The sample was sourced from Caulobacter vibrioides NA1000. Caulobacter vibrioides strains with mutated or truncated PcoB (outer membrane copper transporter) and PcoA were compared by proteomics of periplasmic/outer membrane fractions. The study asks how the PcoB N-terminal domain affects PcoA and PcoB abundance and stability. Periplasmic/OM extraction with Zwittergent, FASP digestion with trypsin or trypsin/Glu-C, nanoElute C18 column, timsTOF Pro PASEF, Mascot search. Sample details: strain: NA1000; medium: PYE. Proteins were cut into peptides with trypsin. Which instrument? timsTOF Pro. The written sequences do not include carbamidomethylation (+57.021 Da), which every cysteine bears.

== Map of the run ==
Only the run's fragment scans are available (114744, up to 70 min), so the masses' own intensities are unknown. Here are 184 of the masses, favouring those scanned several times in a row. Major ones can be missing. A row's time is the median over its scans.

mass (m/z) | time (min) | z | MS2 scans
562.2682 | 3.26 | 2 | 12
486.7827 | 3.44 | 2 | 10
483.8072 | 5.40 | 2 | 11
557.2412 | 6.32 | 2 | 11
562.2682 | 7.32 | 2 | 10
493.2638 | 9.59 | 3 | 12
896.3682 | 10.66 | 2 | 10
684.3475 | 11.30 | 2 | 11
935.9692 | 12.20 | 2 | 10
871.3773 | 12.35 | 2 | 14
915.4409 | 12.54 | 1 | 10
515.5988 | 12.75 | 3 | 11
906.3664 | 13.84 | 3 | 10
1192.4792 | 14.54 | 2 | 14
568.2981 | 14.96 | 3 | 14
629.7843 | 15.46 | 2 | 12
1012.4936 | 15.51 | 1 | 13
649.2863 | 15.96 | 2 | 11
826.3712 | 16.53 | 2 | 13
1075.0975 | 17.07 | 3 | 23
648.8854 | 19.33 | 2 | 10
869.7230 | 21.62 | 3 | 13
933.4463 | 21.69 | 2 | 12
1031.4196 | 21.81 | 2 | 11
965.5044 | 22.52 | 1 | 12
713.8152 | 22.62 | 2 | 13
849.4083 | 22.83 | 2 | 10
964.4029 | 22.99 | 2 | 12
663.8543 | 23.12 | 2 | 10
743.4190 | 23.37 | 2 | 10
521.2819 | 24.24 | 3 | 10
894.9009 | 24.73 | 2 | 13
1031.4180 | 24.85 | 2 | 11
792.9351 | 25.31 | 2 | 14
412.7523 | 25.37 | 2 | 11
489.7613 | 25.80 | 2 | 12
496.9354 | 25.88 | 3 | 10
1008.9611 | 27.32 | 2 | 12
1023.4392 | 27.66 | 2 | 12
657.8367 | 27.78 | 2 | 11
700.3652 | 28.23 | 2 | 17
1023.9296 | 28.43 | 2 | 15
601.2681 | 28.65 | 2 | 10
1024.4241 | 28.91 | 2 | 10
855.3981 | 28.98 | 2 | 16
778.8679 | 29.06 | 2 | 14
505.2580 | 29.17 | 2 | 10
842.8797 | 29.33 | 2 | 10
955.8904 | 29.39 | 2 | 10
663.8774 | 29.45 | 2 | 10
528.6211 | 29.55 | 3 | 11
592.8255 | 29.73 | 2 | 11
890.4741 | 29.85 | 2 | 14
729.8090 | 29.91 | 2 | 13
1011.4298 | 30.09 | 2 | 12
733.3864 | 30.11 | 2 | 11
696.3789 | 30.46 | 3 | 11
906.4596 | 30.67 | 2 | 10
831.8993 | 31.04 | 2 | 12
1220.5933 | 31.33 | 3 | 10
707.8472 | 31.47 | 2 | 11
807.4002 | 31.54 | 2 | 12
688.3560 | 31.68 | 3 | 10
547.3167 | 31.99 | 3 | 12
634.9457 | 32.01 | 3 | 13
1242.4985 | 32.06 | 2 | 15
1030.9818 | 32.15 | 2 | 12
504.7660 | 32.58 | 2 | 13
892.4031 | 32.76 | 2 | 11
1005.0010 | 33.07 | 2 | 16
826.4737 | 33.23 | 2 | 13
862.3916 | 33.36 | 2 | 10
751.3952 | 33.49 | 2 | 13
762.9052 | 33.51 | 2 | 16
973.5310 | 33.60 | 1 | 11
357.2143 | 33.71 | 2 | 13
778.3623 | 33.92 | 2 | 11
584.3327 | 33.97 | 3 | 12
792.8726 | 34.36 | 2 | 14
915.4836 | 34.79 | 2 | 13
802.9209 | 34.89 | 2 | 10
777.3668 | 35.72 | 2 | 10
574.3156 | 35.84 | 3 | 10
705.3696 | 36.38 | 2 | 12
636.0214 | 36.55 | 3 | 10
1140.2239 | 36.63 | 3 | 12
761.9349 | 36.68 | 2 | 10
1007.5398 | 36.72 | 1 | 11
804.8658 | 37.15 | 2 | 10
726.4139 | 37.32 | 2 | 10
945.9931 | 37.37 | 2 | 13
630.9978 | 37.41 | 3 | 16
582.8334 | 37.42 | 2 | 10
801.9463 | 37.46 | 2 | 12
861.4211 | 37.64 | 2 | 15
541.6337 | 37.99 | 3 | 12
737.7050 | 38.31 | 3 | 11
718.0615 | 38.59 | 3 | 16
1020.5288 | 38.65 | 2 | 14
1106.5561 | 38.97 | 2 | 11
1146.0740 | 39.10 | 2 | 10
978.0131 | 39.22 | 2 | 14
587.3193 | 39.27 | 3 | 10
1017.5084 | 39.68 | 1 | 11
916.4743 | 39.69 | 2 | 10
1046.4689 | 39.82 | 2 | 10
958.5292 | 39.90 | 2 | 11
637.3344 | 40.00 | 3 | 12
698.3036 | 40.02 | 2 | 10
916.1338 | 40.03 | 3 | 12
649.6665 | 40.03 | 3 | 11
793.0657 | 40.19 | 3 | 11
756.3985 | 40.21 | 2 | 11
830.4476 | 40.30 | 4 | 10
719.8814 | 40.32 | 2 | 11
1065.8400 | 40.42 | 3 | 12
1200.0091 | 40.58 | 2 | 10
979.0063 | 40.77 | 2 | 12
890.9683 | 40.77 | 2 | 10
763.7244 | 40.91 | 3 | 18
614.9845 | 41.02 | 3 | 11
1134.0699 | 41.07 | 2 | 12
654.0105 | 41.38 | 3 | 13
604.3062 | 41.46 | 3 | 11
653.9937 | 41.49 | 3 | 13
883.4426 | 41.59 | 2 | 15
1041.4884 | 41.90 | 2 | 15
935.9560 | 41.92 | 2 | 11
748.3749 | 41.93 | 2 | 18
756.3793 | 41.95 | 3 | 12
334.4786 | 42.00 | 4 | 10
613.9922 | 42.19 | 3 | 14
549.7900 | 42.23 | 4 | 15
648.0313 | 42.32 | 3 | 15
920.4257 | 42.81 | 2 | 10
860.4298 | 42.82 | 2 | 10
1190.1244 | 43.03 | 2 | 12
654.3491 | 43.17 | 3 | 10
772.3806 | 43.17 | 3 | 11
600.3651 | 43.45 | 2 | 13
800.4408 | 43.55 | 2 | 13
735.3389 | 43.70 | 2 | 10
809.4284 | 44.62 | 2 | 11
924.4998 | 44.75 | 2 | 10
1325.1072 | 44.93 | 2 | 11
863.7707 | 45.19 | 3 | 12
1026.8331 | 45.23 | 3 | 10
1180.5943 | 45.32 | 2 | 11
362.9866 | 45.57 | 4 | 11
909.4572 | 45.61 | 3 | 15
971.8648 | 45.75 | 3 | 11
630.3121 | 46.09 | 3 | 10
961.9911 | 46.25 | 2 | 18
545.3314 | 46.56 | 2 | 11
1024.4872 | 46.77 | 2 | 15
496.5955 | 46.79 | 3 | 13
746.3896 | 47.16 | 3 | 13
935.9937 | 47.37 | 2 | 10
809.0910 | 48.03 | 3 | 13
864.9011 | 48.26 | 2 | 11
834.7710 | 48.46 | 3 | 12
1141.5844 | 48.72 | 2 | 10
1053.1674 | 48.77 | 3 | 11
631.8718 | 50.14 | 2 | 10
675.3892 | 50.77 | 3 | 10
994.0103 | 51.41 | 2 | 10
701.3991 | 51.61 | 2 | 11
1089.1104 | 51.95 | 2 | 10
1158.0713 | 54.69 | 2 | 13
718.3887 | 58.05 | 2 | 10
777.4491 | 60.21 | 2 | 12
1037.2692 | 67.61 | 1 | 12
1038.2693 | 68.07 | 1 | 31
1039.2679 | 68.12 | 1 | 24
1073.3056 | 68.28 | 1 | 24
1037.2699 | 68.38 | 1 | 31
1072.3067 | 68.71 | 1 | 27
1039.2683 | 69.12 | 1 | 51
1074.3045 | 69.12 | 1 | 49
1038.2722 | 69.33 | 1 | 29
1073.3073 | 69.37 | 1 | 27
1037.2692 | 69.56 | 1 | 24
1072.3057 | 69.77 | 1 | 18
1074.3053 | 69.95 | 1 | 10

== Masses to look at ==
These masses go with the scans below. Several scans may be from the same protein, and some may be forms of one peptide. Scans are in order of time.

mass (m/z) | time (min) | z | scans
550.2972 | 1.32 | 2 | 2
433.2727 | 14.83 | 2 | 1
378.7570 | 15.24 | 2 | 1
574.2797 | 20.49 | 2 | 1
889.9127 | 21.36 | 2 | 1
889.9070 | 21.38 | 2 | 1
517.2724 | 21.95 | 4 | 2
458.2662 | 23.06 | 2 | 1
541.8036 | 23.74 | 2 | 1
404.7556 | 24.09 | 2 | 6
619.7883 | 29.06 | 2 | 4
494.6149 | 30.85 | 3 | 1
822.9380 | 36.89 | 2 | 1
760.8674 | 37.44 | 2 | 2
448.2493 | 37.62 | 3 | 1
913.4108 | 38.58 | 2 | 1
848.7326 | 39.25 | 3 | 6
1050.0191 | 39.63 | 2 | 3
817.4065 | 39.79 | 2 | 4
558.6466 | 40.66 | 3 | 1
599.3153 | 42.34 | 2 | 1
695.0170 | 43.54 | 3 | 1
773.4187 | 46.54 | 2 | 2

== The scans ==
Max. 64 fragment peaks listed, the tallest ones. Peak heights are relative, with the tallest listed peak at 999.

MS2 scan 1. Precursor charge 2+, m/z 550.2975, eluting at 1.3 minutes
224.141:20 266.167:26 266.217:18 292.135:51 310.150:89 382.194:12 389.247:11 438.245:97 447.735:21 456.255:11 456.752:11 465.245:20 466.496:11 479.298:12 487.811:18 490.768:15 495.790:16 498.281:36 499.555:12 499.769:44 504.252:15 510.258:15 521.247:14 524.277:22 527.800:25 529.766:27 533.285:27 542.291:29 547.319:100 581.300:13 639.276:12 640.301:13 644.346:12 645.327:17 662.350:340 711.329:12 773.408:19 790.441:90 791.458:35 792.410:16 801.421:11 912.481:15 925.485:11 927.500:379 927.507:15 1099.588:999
Annotated peaks:
292.135	b3-H2O
310.150	b3
389.247	y3
438.245	b4
490.768	y9-H2O^2
499.769	y9^2
547.319	y5
644.346	y6-H2O
645.327	y6-NH3
662.350	y6
711.329	b7
773.408	y7-NH3
790.441	y7
925.485	b9
927.500	y8
1099.588	p
Leading candidate: TAHKN[Deamidated]GTTLR (almost certain)
Protein: Fumarate hydratase class II (fumC, Q9A6I5)

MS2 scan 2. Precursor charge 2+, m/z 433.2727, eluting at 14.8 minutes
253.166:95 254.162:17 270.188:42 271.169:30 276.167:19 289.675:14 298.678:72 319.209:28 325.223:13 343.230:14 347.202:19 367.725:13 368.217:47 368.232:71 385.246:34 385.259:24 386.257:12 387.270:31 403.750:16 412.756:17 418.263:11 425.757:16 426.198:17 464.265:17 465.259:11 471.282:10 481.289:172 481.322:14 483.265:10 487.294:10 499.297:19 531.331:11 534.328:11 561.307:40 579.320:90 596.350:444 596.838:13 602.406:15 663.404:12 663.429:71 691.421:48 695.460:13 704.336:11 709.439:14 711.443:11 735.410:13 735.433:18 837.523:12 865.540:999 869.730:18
Annotated peaks:
253.166	b2-NH3
254.162	internal RP
270.188	b2
289.675	b5^2
298.678	y5^2
368.217	y6-NH3^2
368.232	y3-NH3
385.259	y3
464.265	b4-NH3
465.259	internal RPNP
481.289	b4
499.297	y4
561.307	b5-NH3
579.320	y5-NH3
596.350	y5
663.429	a6
691.421	b6
735.433	y6-NH3
865.540	p
Leading candidate: LRPNPLR (almost certain)
Protein: Nucleotidyltransferase family protein (CCNA_03330, A0A0H3CBB4)

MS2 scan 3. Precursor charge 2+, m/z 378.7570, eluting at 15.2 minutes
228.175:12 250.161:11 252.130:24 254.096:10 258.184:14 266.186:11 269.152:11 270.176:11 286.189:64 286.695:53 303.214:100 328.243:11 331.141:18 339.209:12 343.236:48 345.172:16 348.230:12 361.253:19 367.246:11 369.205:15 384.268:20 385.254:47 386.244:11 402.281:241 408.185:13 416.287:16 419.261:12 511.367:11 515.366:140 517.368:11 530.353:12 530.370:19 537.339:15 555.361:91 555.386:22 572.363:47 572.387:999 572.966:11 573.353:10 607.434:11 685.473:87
Annotated peaks:
258.184	y4^2
286.189	y2-NH3
286.695	y5^2
303.214	y2
343.236	y6^2
384.268	y3-H2O
385.254	y3-NH3
402.281	y3
515.366	y4
555.361	y5-NH3
572.387	y5
685.473	y6
Leading candidate: ALGIVKR (almost certain)
Protein: Fumarate hydratase class II (fumC, Q9A6I5)

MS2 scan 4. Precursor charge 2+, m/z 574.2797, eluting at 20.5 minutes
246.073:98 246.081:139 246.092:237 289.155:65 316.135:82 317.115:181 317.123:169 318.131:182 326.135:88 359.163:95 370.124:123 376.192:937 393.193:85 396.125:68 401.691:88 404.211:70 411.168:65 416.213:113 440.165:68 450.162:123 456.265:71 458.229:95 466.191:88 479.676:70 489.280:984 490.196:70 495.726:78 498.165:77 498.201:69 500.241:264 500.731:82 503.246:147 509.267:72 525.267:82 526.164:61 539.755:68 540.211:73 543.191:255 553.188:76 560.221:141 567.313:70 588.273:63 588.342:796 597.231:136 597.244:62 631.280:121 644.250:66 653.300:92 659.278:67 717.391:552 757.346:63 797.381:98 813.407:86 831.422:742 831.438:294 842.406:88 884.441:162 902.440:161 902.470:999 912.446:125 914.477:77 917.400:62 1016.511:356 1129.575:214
Annotated peaks:
246.092	b2
317.123	b3
359.163	y3-NH3
376.192	y3
416.213	y7^2
489.280	y4
500.241	y9-NH3^2
543.191	b5-NH3
560.221	b5
588.342	y5
659.278	b6
717.391	y6
813.407	y7-H2O
831.438	y7
884.441	y8-H2O
902.470	y8
1016.511	y9
Leading candidate: MNANEVISNR (almost certain)
Protein: Fumarate hydratase class II (fumC, Q9A6I5)

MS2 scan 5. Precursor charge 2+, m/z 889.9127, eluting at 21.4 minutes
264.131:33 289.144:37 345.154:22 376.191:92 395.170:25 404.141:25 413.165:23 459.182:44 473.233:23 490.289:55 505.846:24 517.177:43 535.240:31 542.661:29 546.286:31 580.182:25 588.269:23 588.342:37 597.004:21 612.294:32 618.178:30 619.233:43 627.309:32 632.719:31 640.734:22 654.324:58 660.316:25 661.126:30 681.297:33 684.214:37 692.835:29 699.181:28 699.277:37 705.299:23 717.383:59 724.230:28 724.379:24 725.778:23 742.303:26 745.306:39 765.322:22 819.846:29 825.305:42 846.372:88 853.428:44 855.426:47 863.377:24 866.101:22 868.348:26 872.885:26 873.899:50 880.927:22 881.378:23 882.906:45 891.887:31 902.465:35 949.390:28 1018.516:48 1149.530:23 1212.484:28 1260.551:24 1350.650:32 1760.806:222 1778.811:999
Compared with scan 4, the neutral mass is about 631.27 Da heavier. Shared peaks include scan 4's y3, y5, y6 and y8.
Annotated peaks:
376.191	y3
588.342	y5
717.383	y6
745.306	b8-H2O
881.378	p-NH3^2
902.465	y8
1778.811	p
Leading candidate: GSGTQSNMNANEVISNR (about even)
Protein: Fumarate hydratase class II (fumC, Q9A6I5), if the peptide is right

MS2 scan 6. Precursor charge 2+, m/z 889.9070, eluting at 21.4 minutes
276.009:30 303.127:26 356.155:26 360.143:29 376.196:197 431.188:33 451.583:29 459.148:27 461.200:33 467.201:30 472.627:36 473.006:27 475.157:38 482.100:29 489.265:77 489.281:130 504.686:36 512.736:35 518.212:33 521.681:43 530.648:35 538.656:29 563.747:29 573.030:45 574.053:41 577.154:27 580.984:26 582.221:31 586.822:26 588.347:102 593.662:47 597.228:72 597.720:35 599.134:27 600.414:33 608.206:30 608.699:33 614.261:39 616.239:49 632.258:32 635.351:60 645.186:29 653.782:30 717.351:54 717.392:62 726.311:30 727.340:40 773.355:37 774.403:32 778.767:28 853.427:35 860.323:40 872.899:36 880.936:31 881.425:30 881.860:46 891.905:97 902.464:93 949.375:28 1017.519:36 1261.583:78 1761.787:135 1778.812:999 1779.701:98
Compared with scan 4, this peptide measures about 631.25 Da heavier. The peaks in common include scan 4's y3, y4, y5, y6 and y8.
Annotated peaks:
303.127	b4
376.196	y3
431.188	b5
489.281	y4
518.212	b6
588.347	y5
614.261	b7-H2O
632.258	b7
717.392	y6
860.323	b9-NH3
902.464	y8
1261.583	y11
1778.812	p
Leading candidate: GSGTQSNMNANEVISNR (almost certain)
Protein: Fumarate hydratase class II (fumC, Q9A6I5)

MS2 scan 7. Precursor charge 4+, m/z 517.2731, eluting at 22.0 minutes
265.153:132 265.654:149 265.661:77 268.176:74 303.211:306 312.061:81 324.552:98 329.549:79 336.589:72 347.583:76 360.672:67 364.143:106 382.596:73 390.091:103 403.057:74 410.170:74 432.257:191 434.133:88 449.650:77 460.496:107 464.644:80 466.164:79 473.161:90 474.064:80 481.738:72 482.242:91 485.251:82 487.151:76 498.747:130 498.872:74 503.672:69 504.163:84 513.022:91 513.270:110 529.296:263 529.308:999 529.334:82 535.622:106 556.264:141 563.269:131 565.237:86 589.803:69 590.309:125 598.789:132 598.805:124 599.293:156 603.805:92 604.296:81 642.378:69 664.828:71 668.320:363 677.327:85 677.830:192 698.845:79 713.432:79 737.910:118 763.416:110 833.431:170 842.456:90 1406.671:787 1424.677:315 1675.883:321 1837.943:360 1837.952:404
Annotated peaks:
265.153	y4^2
303.211	y2
432.257	y3
513.022	p-NH3^4
513.270	p-NH3^4+i
529.308	y4
556.264	b9^2
603.805	b10-H2O^2
604.296	b10-NH3^2
668.320	b11-H2O^2
677.327	b11^2
713.432	y6
737.910	y12^2
1406.671	b12-H2O
1424.677	b12
1837.952	y15
Leading candidate: EVYAEHRPELEAIPEKR (almost certain)
Protein: Carbonic anhydrase (CCNA_03684, A0A0H3CC78)

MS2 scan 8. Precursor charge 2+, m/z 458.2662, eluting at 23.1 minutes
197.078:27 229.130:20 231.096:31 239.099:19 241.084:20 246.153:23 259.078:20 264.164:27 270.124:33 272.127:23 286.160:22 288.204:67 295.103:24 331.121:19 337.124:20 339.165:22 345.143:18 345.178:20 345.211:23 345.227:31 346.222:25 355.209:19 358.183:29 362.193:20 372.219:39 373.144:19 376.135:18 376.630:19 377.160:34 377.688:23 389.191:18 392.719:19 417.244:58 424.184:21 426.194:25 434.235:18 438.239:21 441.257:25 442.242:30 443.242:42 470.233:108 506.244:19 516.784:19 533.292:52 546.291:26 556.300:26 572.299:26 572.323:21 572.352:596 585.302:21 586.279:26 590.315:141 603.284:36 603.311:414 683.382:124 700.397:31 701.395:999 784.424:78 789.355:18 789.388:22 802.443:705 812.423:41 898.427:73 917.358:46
Annotated peaks:
229.130	y2-NH3
231.096	internal TE
246.153	y2
345.227	y3
392.719	y7-H2O^2
441.257	y4-H2O
442.242	y4-NH3
572.352	y5
683.382	y6-H2O
701.395	y6
802.443	y7
Leading candidate: LTELNVAR (almost certain)
Protein: Carbonic anhydrase (CCNA_03684, A0A0H3CC78)

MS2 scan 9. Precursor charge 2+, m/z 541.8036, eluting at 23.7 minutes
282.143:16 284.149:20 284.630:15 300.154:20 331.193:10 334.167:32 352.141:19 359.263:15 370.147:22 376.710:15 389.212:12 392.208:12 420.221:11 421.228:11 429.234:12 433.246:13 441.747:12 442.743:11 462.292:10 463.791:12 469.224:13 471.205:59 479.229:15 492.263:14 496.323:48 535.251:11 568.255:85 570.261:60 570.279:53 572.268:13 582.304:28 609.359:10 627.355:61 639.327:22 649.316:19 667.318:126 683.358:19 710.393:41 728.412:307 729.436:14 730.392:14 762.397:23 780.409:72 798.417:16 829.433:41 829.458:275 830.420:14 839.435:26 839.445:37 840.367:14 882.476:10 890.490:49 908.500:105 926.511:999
Annotated peaks:
282.143	internal PTT-H2O
300.154	internal PTT
359.263	y3
469.224	internal TMHV
471.205	internal TTMH
496.323	y4
568.255	internal PTTMH
667.318	internal PTTMHV
710.393	y6-H2O
728.412	y6
829.458	y7
908.500	y8-H2O
926.511	y8
Leading candidate: GVPTTMHVLK (almost certain)
Protein: Nucleotidyltransferase family protein (CCNA_03330, A0A0H3CBB4)

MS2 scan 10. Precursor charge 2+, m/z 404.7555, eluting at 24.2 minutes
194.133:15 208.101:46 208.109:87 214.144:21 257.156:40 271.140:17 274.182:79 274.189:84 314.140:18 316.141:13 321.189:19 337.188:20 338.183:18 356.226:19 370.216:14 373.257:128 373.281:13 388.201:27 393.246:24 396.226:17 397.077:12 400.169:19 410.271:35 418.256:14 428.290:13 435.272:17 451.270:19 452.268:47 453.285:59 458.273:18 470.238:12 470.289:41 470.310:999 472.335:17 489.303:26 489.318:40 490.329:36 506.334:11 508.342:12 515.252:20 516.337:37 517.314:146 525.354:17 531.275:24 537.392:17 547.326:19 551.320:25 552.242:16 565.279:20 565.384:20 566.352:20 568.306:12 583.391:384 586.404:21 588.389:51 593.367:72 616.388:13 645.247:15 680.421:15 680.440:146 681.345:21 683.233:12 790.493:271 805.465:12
Annotated peaks:
208.109	b2-H2O
257.156	y2-NH3
274.189	y2
321.189	b3-H2O
356.226	y3-NH3
373.257	y3
453.285	y4-NH3
470.310	y4
506.334	internal PLPVV
517.314	b5-H2O
583.391	y5
616.388	b6-H2O
680.440	y6
Leading candidate: QPLPVVR (almost certain)
Protein: Fumarate hydratase class II (fumC, Q9A6I5)

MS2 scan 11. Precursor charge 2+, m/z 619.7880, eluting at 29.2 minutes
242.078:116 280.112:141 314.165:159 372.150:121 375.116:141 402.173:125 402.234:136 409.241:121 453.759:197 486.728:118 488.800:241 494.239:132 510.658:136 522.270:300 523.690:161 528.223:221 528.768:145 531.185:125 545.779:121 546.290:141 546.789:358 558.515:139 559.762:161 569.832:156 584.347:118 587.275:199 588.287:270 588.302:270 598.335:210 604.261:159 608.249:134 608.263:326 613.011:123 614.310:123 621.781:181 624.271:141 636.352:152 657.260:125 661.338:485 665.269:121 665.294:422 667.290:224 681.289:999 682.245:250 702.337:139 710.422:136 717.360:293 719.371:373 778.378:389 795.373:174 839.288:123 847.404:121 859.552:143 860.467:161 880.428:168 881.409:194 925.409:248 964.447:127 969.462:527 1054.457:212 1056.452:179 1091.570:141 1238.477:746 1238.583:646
Annotated peaks:
314.165	b3
608.263	y6
665.294	y7
778.378	y8
925.409	y9
1054.457	y10
1238.583	p
Leading candidate: AIEM[Oxidation]LGGEMGSK (highly likely)
Protein: Fumarate hydratase class II (fumC, Q9A6I5)

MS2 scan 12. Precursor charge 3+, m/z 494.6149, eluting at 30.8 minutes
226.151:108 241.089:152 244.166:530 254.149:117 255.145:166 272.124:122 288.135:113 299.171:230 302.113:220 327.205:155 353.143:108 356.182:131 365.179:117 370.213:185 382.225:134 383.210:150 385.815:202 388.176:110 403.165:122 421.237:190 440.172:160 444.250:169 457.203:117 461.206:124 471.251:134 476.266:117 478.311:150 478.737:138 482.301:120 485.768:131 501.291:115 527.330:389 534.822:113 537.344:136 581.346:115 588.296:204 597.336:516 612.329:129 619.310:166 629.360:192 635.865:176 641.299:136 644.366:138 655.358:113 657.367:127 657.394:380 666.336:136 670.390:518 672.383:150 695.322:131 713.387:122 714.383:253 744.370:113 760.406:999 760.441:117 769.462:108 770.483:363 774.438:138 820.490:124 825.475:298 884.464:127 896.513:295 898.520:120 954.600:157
Annotated peaks:
244.166	y2
534.822	y10^2
657.394	y6
670.390	y13^2
770.483	y7
954.600	y9
Leading candidate: AAAEANLALGKLDPK (highly likely)
Protein: Fumarate hydratase class II (fumC, Q9A6I5)

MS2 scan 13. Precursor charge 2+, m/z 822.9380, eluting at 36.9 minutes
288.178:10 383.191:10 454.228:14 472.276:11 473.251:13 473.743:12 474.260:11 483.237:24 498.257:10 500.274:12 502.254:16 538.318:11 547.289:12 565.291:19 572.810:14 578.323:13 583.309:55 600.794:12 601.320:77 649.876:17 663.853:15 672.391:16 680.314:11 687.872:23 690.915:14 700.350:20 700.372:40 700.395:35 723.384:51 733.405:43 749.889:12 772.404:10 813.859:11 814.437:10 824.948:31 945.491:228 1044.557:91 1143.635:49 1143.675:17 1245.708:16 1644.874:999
Annotated peaks:
383.191	b4-H2O
473.251	y7^2
502.254	b5
583.309	b11^2
601.320	b6
672.391	a7
700.395	b7
733.405	y5
749.889	b13^2
772.404	y13^2
814.437	p-NH3^2
945.491	y7
1044.557	y8
1143.635	y9
1644.874	p
Leading candidate: TVAETVVPDRPFWK (almost certain)
Protein: Carbonic anhydrase (CCNA_03684, A0A0H3CC78)

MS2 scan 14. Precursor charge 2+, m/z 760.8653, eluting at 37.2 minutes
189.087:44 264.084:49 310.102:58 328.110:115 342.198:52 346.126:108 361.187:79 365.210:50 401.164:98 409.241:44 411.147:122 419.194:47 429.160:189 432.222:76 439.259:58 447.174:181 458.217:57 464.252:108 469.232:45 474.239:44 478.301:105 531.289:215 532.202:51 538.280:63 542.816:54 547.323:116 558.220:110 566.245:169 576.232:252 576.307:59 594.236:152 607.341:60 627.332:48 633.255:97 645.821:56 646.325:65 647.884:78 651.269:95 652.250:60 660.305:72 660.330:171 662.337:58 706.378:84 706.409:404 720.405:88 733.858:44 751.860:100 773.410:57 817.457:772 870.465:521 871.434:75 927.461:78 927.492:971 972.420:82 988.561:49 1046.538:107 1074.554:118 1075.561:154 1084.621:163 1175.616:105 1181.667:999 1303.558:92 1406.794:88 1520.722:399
Annotated peaks:
328.110	b3-H2O
346.126	b3
361.187	y3
429.160	b4-H2O
432.222	y4
439.259	internal PIEV
447.174	b4
464.252	y9^2
531.289	y5
566.245	a5
576.232	b5-H2O
594.236	b5
633.255	b6-H2O
645.821	y12^2
646.325	y12^2+i
651.269	b6
660.330	y6
751.860	p-H2O^2
773.410	y7
870.465	y8
927.492	y9
972.420	b9-H2O
1074.554	y10
1075.561	y10+i
1175.616	y11
1520.722	p
Leading candidate: ETDTFGPIEVAADR (almost certain)
Protein: Fumarate hydratase class II (fumC, Q9A6I5)

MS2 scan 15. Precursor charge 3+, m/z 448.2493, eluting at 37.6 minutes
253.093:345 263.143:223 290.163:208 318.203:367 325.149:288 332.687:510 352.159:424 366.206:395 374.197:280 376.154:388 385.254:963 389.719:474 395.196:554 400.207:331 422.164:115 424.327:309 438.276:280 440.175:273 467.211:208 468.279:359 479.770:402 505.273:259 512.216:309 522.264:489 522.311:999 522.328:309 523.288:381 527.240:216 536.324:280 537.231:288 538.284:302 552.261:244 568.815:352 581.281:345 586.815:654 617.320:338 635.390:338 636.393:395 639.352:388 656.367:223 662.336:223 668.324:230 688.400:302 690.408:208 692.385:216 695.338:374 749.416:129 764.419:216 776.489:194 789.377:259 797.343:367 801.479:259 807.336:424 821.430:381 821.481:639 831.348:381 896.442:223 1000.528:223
Annotated peaks:
318.203	y5^2
352.159	internal VDH
385.254	y3
479.770	y7^2
522.264	b5
522.311	y4
586.815	y9^2
635.390	y5
821.430	b7
821.481	y6
Leading candidate: GLVDHWLHPIR (almost certain)
Protein: Carbonic anhydrase (CCNA_03684, A0A0H3CC78)

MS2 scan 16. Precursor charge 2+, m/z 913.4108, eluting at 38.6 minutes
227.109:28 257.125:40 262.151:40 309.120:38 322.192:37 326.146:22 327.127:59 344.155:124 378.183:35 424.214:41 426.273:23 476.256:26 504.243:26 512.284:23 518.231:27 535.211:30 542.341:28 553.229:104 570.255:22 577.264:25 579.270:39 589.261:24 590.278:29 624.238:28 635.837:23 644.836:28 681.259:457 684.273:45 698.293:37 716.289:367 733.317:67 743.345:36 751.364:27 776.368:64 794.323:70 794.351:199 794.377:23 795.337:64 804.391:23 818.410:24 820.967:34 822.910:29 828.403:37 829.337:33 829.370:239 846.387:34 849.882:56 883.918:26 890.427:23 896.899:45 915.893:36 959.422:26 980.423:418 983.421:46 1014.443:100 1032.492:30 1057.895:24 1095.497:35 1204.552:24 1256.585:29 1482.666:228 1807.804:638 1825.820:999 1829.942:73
Annotated peaks:
257.125	b2
262.151	y2
326.146	b3-H2O
327.127	b3-NH3
344.155	b3
553.229	b5-NH3
570.255	b5
624.238	y5
681.259	y6
716.289	b6-NH3
733.317	b6
794.351	y7
818.410	a7
828.403	b7-H2O
829.370	b7-NH3
846.387	b7
980.423	y8
1032.492	b8
1256.585	y10
1482.666	y12
1825.820	p
Leading candidate: QQSPEYLWIGCSDSR (almost certain)
Protein: Carbonic anhydrase (CCNA_03684, A0A0H3CC78)

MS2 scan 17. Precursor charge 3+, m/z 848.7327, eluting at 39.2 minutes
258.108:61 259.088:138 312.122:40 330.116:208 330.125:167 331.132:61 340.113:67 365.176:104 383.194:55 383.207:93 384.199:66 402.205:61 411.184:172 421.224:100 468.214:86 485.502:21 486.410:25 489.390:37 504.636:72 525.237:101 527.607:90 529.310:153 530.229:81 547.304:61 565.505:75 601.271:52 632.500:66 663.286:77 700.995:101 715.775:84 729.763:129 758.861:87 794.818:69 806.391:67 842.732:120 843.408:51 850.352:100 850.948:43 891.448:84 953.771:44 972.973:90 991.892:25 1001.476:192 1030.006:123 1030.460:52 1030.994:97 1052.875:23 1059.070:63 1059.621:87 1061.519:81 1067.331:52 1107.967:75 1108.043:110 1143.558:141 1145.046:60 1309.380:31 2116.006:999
Annotated peaks:
258.108	internal EQ
259.088	b2
312.122	b3-H2O
330.125	b3
383.207	internal RPE
411.184	b4-H2O
468.214	b5-H2O
525.237	b6-H2O
529.310	y4
547.304	internal QYVR
842.732	p-H2O^3
891.448	y14^2
972.973	y15^2
1001.476	y16^2
1030.006	y17^2
1108.043	y19^2
1143.558	y20^2
2116.006	y18
Leading candidate: EEAVGGGYLTNEEFEQYVRPEK (highly likely)
Protein: Fumarate hydratase class II (fumC, Q9A6I5)

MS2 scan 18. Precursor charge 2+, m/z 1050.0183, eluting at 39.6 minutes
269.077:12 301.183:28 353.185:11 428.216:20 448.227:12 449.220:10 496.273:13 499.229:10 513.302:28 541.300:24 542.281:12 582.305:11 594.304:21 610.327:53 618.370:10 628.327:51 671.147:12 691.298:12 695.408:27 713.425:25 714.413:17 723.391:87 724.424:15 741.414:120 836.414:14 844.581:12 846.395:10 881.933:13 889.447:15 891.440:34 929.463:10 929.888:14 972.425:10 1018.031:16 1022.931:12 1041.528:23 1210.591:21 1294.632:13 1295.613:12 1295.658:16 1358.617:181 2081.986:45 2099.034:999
Annotated peaks:
301.183	y3
428.216	b5
448.227	y4
513.302	a6
541.300	b6
610.327	b7-H2O
628.327	b7
713.425	a8
723.391	b8-H2O
741.414	b8
836.414	y16^2
889.447	y9
929.463	y18^2
1210.591	b12
1294.632	y13-CH4SO
1358.617	y13
2099.034	p
Leading candidate: AGLGELSLPENEPGSSIM[Oxidation]PGK (highly likely)
Protein: Fumarate hydratase class II (fumC, Q9A6I5)

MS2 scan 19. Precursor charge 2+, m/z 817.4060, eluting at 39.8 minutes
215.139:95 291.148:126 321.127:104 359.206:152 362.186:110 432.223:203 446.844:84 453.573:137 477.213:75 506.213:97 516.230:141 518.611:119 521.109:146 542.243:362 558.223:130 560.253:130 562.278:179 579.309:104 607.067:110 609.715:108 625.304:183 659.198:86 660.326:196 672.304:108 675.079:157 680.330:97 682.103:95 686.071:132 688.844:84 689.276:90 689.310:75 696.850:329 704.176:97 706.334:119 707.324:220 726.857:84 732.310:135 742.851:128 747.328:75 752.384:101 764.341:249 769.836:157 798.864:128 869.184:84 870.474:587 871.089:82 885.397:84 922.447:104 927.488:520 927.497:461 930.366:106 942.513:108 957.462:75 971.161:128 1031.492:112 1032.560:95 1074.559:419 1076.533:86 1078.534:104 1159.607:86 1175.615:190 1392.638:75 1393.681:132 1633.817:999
Against scan 14, the neutral mass is about 113.08 Da heavier. Shared peaks include scan 14's y4, y6, y8, y9, y10 and y11. Shifted by that mass: scan 14's b4 to 560.253 (b5 here), b5 to 707.324 (b6 here), b6 to 764.341 (b7 here).
Annotated peaks:
215.139	a2
432.223	y4
542.243	b5-H2O
560.253	b5
579.309	y11-H2O^2
660.326	y6
689.310	b6-H2O
707.324	b6
764.341	b7
870.474	y8
927.488	y9
1074.559	y10
1175.615	y11
Leading candidate: IETDTFGPIEVAADR (highly likely)
Protein: Fumarate hydratase class II (fumC, Q9A6I5)

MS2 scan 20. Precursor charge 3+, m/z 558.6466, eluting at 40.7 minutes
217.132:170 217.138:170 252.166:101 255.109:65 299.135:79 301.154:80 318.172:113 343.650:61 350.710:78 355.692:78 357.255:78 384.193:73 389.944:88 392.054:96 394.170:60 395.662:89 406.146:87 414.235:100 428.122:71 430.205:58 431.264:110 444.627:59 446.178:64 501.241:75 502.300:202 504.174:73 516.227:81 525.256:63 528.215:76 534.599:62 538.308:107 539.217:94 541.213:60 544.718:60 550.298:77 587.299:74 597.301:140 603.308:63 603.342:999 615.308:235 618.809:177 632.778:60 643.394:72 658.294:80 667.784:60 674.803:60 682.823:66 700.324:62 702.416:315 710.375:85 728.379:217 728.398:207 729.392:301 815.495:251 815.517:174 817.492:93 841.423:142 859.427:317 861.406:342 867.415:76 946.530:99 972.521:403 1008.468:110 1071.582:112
Annotated peaks:
301.154	y3-NH3
318.172	y3
355.692	b7-H2O^2
414.235	b4
431.264	y4
502.300	y5
597.301	b6-H2O
603.342	y6
615.308	b6
702.416	y7
710.375	b7-H2O
728.398	b7
815.495	y8
841.423	b8-H2O
859.427	b8
946.530	y9
972.521	b9
1071.582	b10
Leading candidate: KGVENSLMLVTALNGK (almost certain)
Protein: Fumarate hydratase class II (fumC, Q9A6I5)

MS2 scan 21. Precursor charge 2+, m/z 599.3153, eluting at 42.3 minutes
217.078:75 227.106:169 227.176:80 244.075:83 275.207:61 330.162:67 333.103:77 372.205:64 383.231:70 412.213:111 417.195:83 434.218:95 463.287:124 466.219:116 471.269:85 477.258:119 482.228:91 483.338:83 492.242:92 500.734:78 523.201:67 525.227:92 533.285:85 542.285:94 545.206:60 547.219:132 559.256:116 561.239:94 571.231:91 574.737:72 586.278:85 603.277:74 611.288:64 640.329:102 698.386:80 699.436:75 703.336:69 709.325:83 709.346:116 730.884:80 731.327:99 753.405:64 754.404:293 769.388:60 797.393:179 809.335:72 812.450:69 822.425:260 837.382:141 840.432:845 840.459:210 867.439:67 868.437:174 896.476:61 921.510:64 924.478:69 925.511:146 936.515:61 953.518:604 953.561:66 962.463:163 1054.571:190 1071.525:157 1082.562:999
Annotated peaks:
227.106	y2-H2O
412.213	b7-NH3^2
477.258	b8^2
640.329	b5
753.405	b6
822.425	b7-H2O
840.432	b7
953.518	b8
1054.571	a9
1082.562	b9
Leading candidate: ARWPEISIEP (almost certain)
Protein: Nucleotidyltransferase family protein (CCNA_03330, A0A0H3CBB4)

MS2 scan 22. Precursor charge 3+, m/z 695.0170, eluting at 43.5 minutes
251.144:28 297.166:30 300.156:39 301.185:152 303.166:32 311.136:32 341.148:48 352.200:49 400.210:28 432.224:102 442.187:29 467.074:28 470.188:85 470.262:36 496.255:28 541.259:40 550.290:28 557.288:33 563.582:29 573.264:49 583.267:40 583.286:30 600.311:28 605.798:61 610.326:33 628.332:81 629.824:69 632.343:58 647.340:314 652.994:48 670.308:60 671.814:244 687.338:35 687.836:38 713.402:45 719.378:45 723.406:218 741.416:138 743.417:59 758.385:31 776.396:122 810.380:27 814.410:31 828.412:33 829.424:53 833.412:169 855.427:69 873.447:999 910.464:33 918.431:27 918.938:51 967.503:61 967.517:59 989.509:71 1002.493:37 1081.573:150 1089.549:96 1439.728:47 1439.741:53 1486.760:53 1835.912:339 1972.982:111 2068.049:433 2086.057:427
Against scan 18, this peptide measures about 15.99 Da lighter. The peaks in common include that scan's b7, b8 and y3. Shifted by that mass, divided by the ion's charge: scan 18's y4 to 432.224, y9 to 873.447, y16^2 to 828.412.
Annotated peaks:
300.156	internal LGE
301.185	y3
341.148	internal PEN
432.224	y4
470.188	internal PENE
610.326	b7-H2O
628.332	b7
632.343	y6
671.814	y13^2
719.378	y7
723.406	b8-H2O
741.416	b8
758.385	y8-H2O
776.396	y8
828.412	y16^2
855.427	y9-H2O
873.447	y9
967.503	b10
1002.493	y10
1081.573	b11
Leading candidate: AGLGELSLPENEPGSSIMPGK (almost certain)
Protein: Fumarate hydratase class II (fumC, Q9A6I5)

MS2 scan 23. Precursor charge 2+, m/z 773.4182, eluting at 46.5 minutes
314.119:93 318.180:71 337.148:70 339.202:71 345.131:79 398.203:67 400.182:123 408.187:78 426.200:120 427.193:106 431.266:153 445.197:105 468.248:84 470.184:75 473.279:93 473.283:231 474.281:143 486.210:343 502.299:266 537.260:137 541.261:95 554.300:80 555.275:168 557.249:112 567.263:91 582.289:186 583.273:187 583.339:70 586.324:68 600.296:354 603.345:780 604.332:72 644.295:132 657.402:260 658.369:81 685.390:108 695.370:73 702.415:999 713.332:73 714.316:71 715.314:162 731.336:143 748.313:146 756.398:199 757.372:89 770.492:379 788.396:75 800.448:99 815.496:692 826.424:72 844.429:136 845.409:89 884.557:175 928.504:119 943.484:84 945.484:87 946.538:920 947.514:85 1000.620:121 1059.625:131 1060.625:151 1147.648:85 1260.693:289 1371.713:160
Compared with scan 20, the neutral mass is about 128.10 Da lighter. Shared peaks include scan 20's y3, y4, y5, y6, y7, y8 and y9. Moved by the same mass: that scan's b7 to 600.296 (b6 here), b8 to 731.336 (b7 here), b9 to 844.429 (b8 here), b10 to 943.484 (b9 here).
Annotated peaks:
318.180	y3
400.182	b4
431.266	y4
470.184	b5-NH3
502.299	y5
582.289	b6-H2O
583.273	b6-NH3
586.324	y6-NH3
600.296	b6
603.345	y6
685.390	y7-NH3
695.370	y13^2
702.415	y7
713.332	b7-H2O
714.316	b7-NH3
731.336	b7
815.496	y8
826.424	b8-H2O
844.429	b8
943.484	b9
946.538	y9
1059.625	y10
1060.625	y10+i
1260.693	y12
1371.713	y13-H2O
Leading candidate: GVENSLMLVTALNGK (almost certain)
Protein: Fumarate hydratase class II (fumC, Q9A6I5)

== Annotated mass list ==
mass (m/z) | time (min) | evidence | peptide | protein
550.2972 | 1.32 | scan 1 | TAHKN[Deamidated]GTTLR | fumC
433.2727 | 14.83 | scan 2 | LRPNPLR | Nucleotidyltransferase family protein (A0A0H3CBB4)
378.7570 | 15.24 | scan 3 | ALGIVKR | fumC
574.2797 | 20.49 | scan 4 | MNANEVISNR | fumC
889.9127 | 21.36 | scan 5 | GSGTQSNMNANEVISNR (uncertain) | fumC, if the peptide is right
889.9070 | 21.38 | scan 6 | GSGTQSNMNANEVISNR | fumC
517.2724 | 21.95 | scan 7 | EVYAEHRPELEAIPEKR | Carbonic anhydrase (A0A0H3CC78)
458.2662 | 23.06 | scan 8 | LTELNVAR | Carbonic anhydrase (A0A0H3CC78)
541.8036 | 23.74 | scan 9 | GVPTTMHVLK | Nucleotidyltransferase family protein (A0A0H3CBB4)
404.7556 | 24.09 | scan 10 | QPLPVVR | fumC
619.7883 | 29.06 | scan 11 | AIEM[Oxidation]LGGEMGSK | fumC
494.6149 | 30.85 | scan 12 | AAAEANLALGKLDPK | fumC
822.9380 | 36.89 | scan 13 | TVAETVVPDRPFWK | Carbonic anhydrase (A0A0H3CC78)
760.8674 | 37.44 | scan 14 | ETDTFGPIEVAADR | fumC
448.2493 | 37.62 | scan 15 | GLVDHWLHPIR | Carbonic anhydrase (A0A0H3CC78)
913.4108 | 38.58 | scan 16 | QQSPEYLWIGCSDSR | Carbonic anhydrase (A0A0H3CC78)
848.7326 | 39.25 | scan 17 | EEAVGGGYLTNEEFEQYVRPEK | fumC
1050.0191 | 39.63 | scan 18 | AGLGELSLPENEPGSSIM[Oxidation]PGK | fumC
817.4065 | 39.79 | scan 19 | IETDTFGPIEVAADR | fumC
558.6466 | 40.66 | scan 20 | KGVENSLMLVTALNGK | fumC
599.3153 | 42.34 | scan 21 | ARWPEISIEP | Nucleotidyltransferase family protein (A0A0H3CBB4)
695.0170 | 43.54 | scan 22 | AGLGELSLPENEPGSSIMPGK | fumC
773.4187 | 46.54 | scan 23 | GVENSLMLVTALNGK | fumC

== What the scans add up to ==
- Scans 1, 3, 4, 6, 10, 11, 12, 14, 17, 18, 19, 20, 22 and 23: 13 peptides of Fumarate hydratase class II (fumC, Q9A6I5). These scans cover residues 6-20, 40-68, 97-125, 304-324, 400-415 and 427-458 of its 463 residues. Scan 5 may belong here too.
- Scans 2, 9 and 21: 3 peptides of Nucleotidyltransferase family protein (CCNA_03330, A0A0H3CBB4). These scans cover residues 15-24, 163-169 and 185-194 of its 194 residues.
- Scans 7, 8, 13, 15 and 16: 5 peptides of Carbonic anhydrase (CCNA_03684, A0A0H3CC78). These scans cover residues 30-44, 112-139, 145-152 and 203-216 of its 222 residues.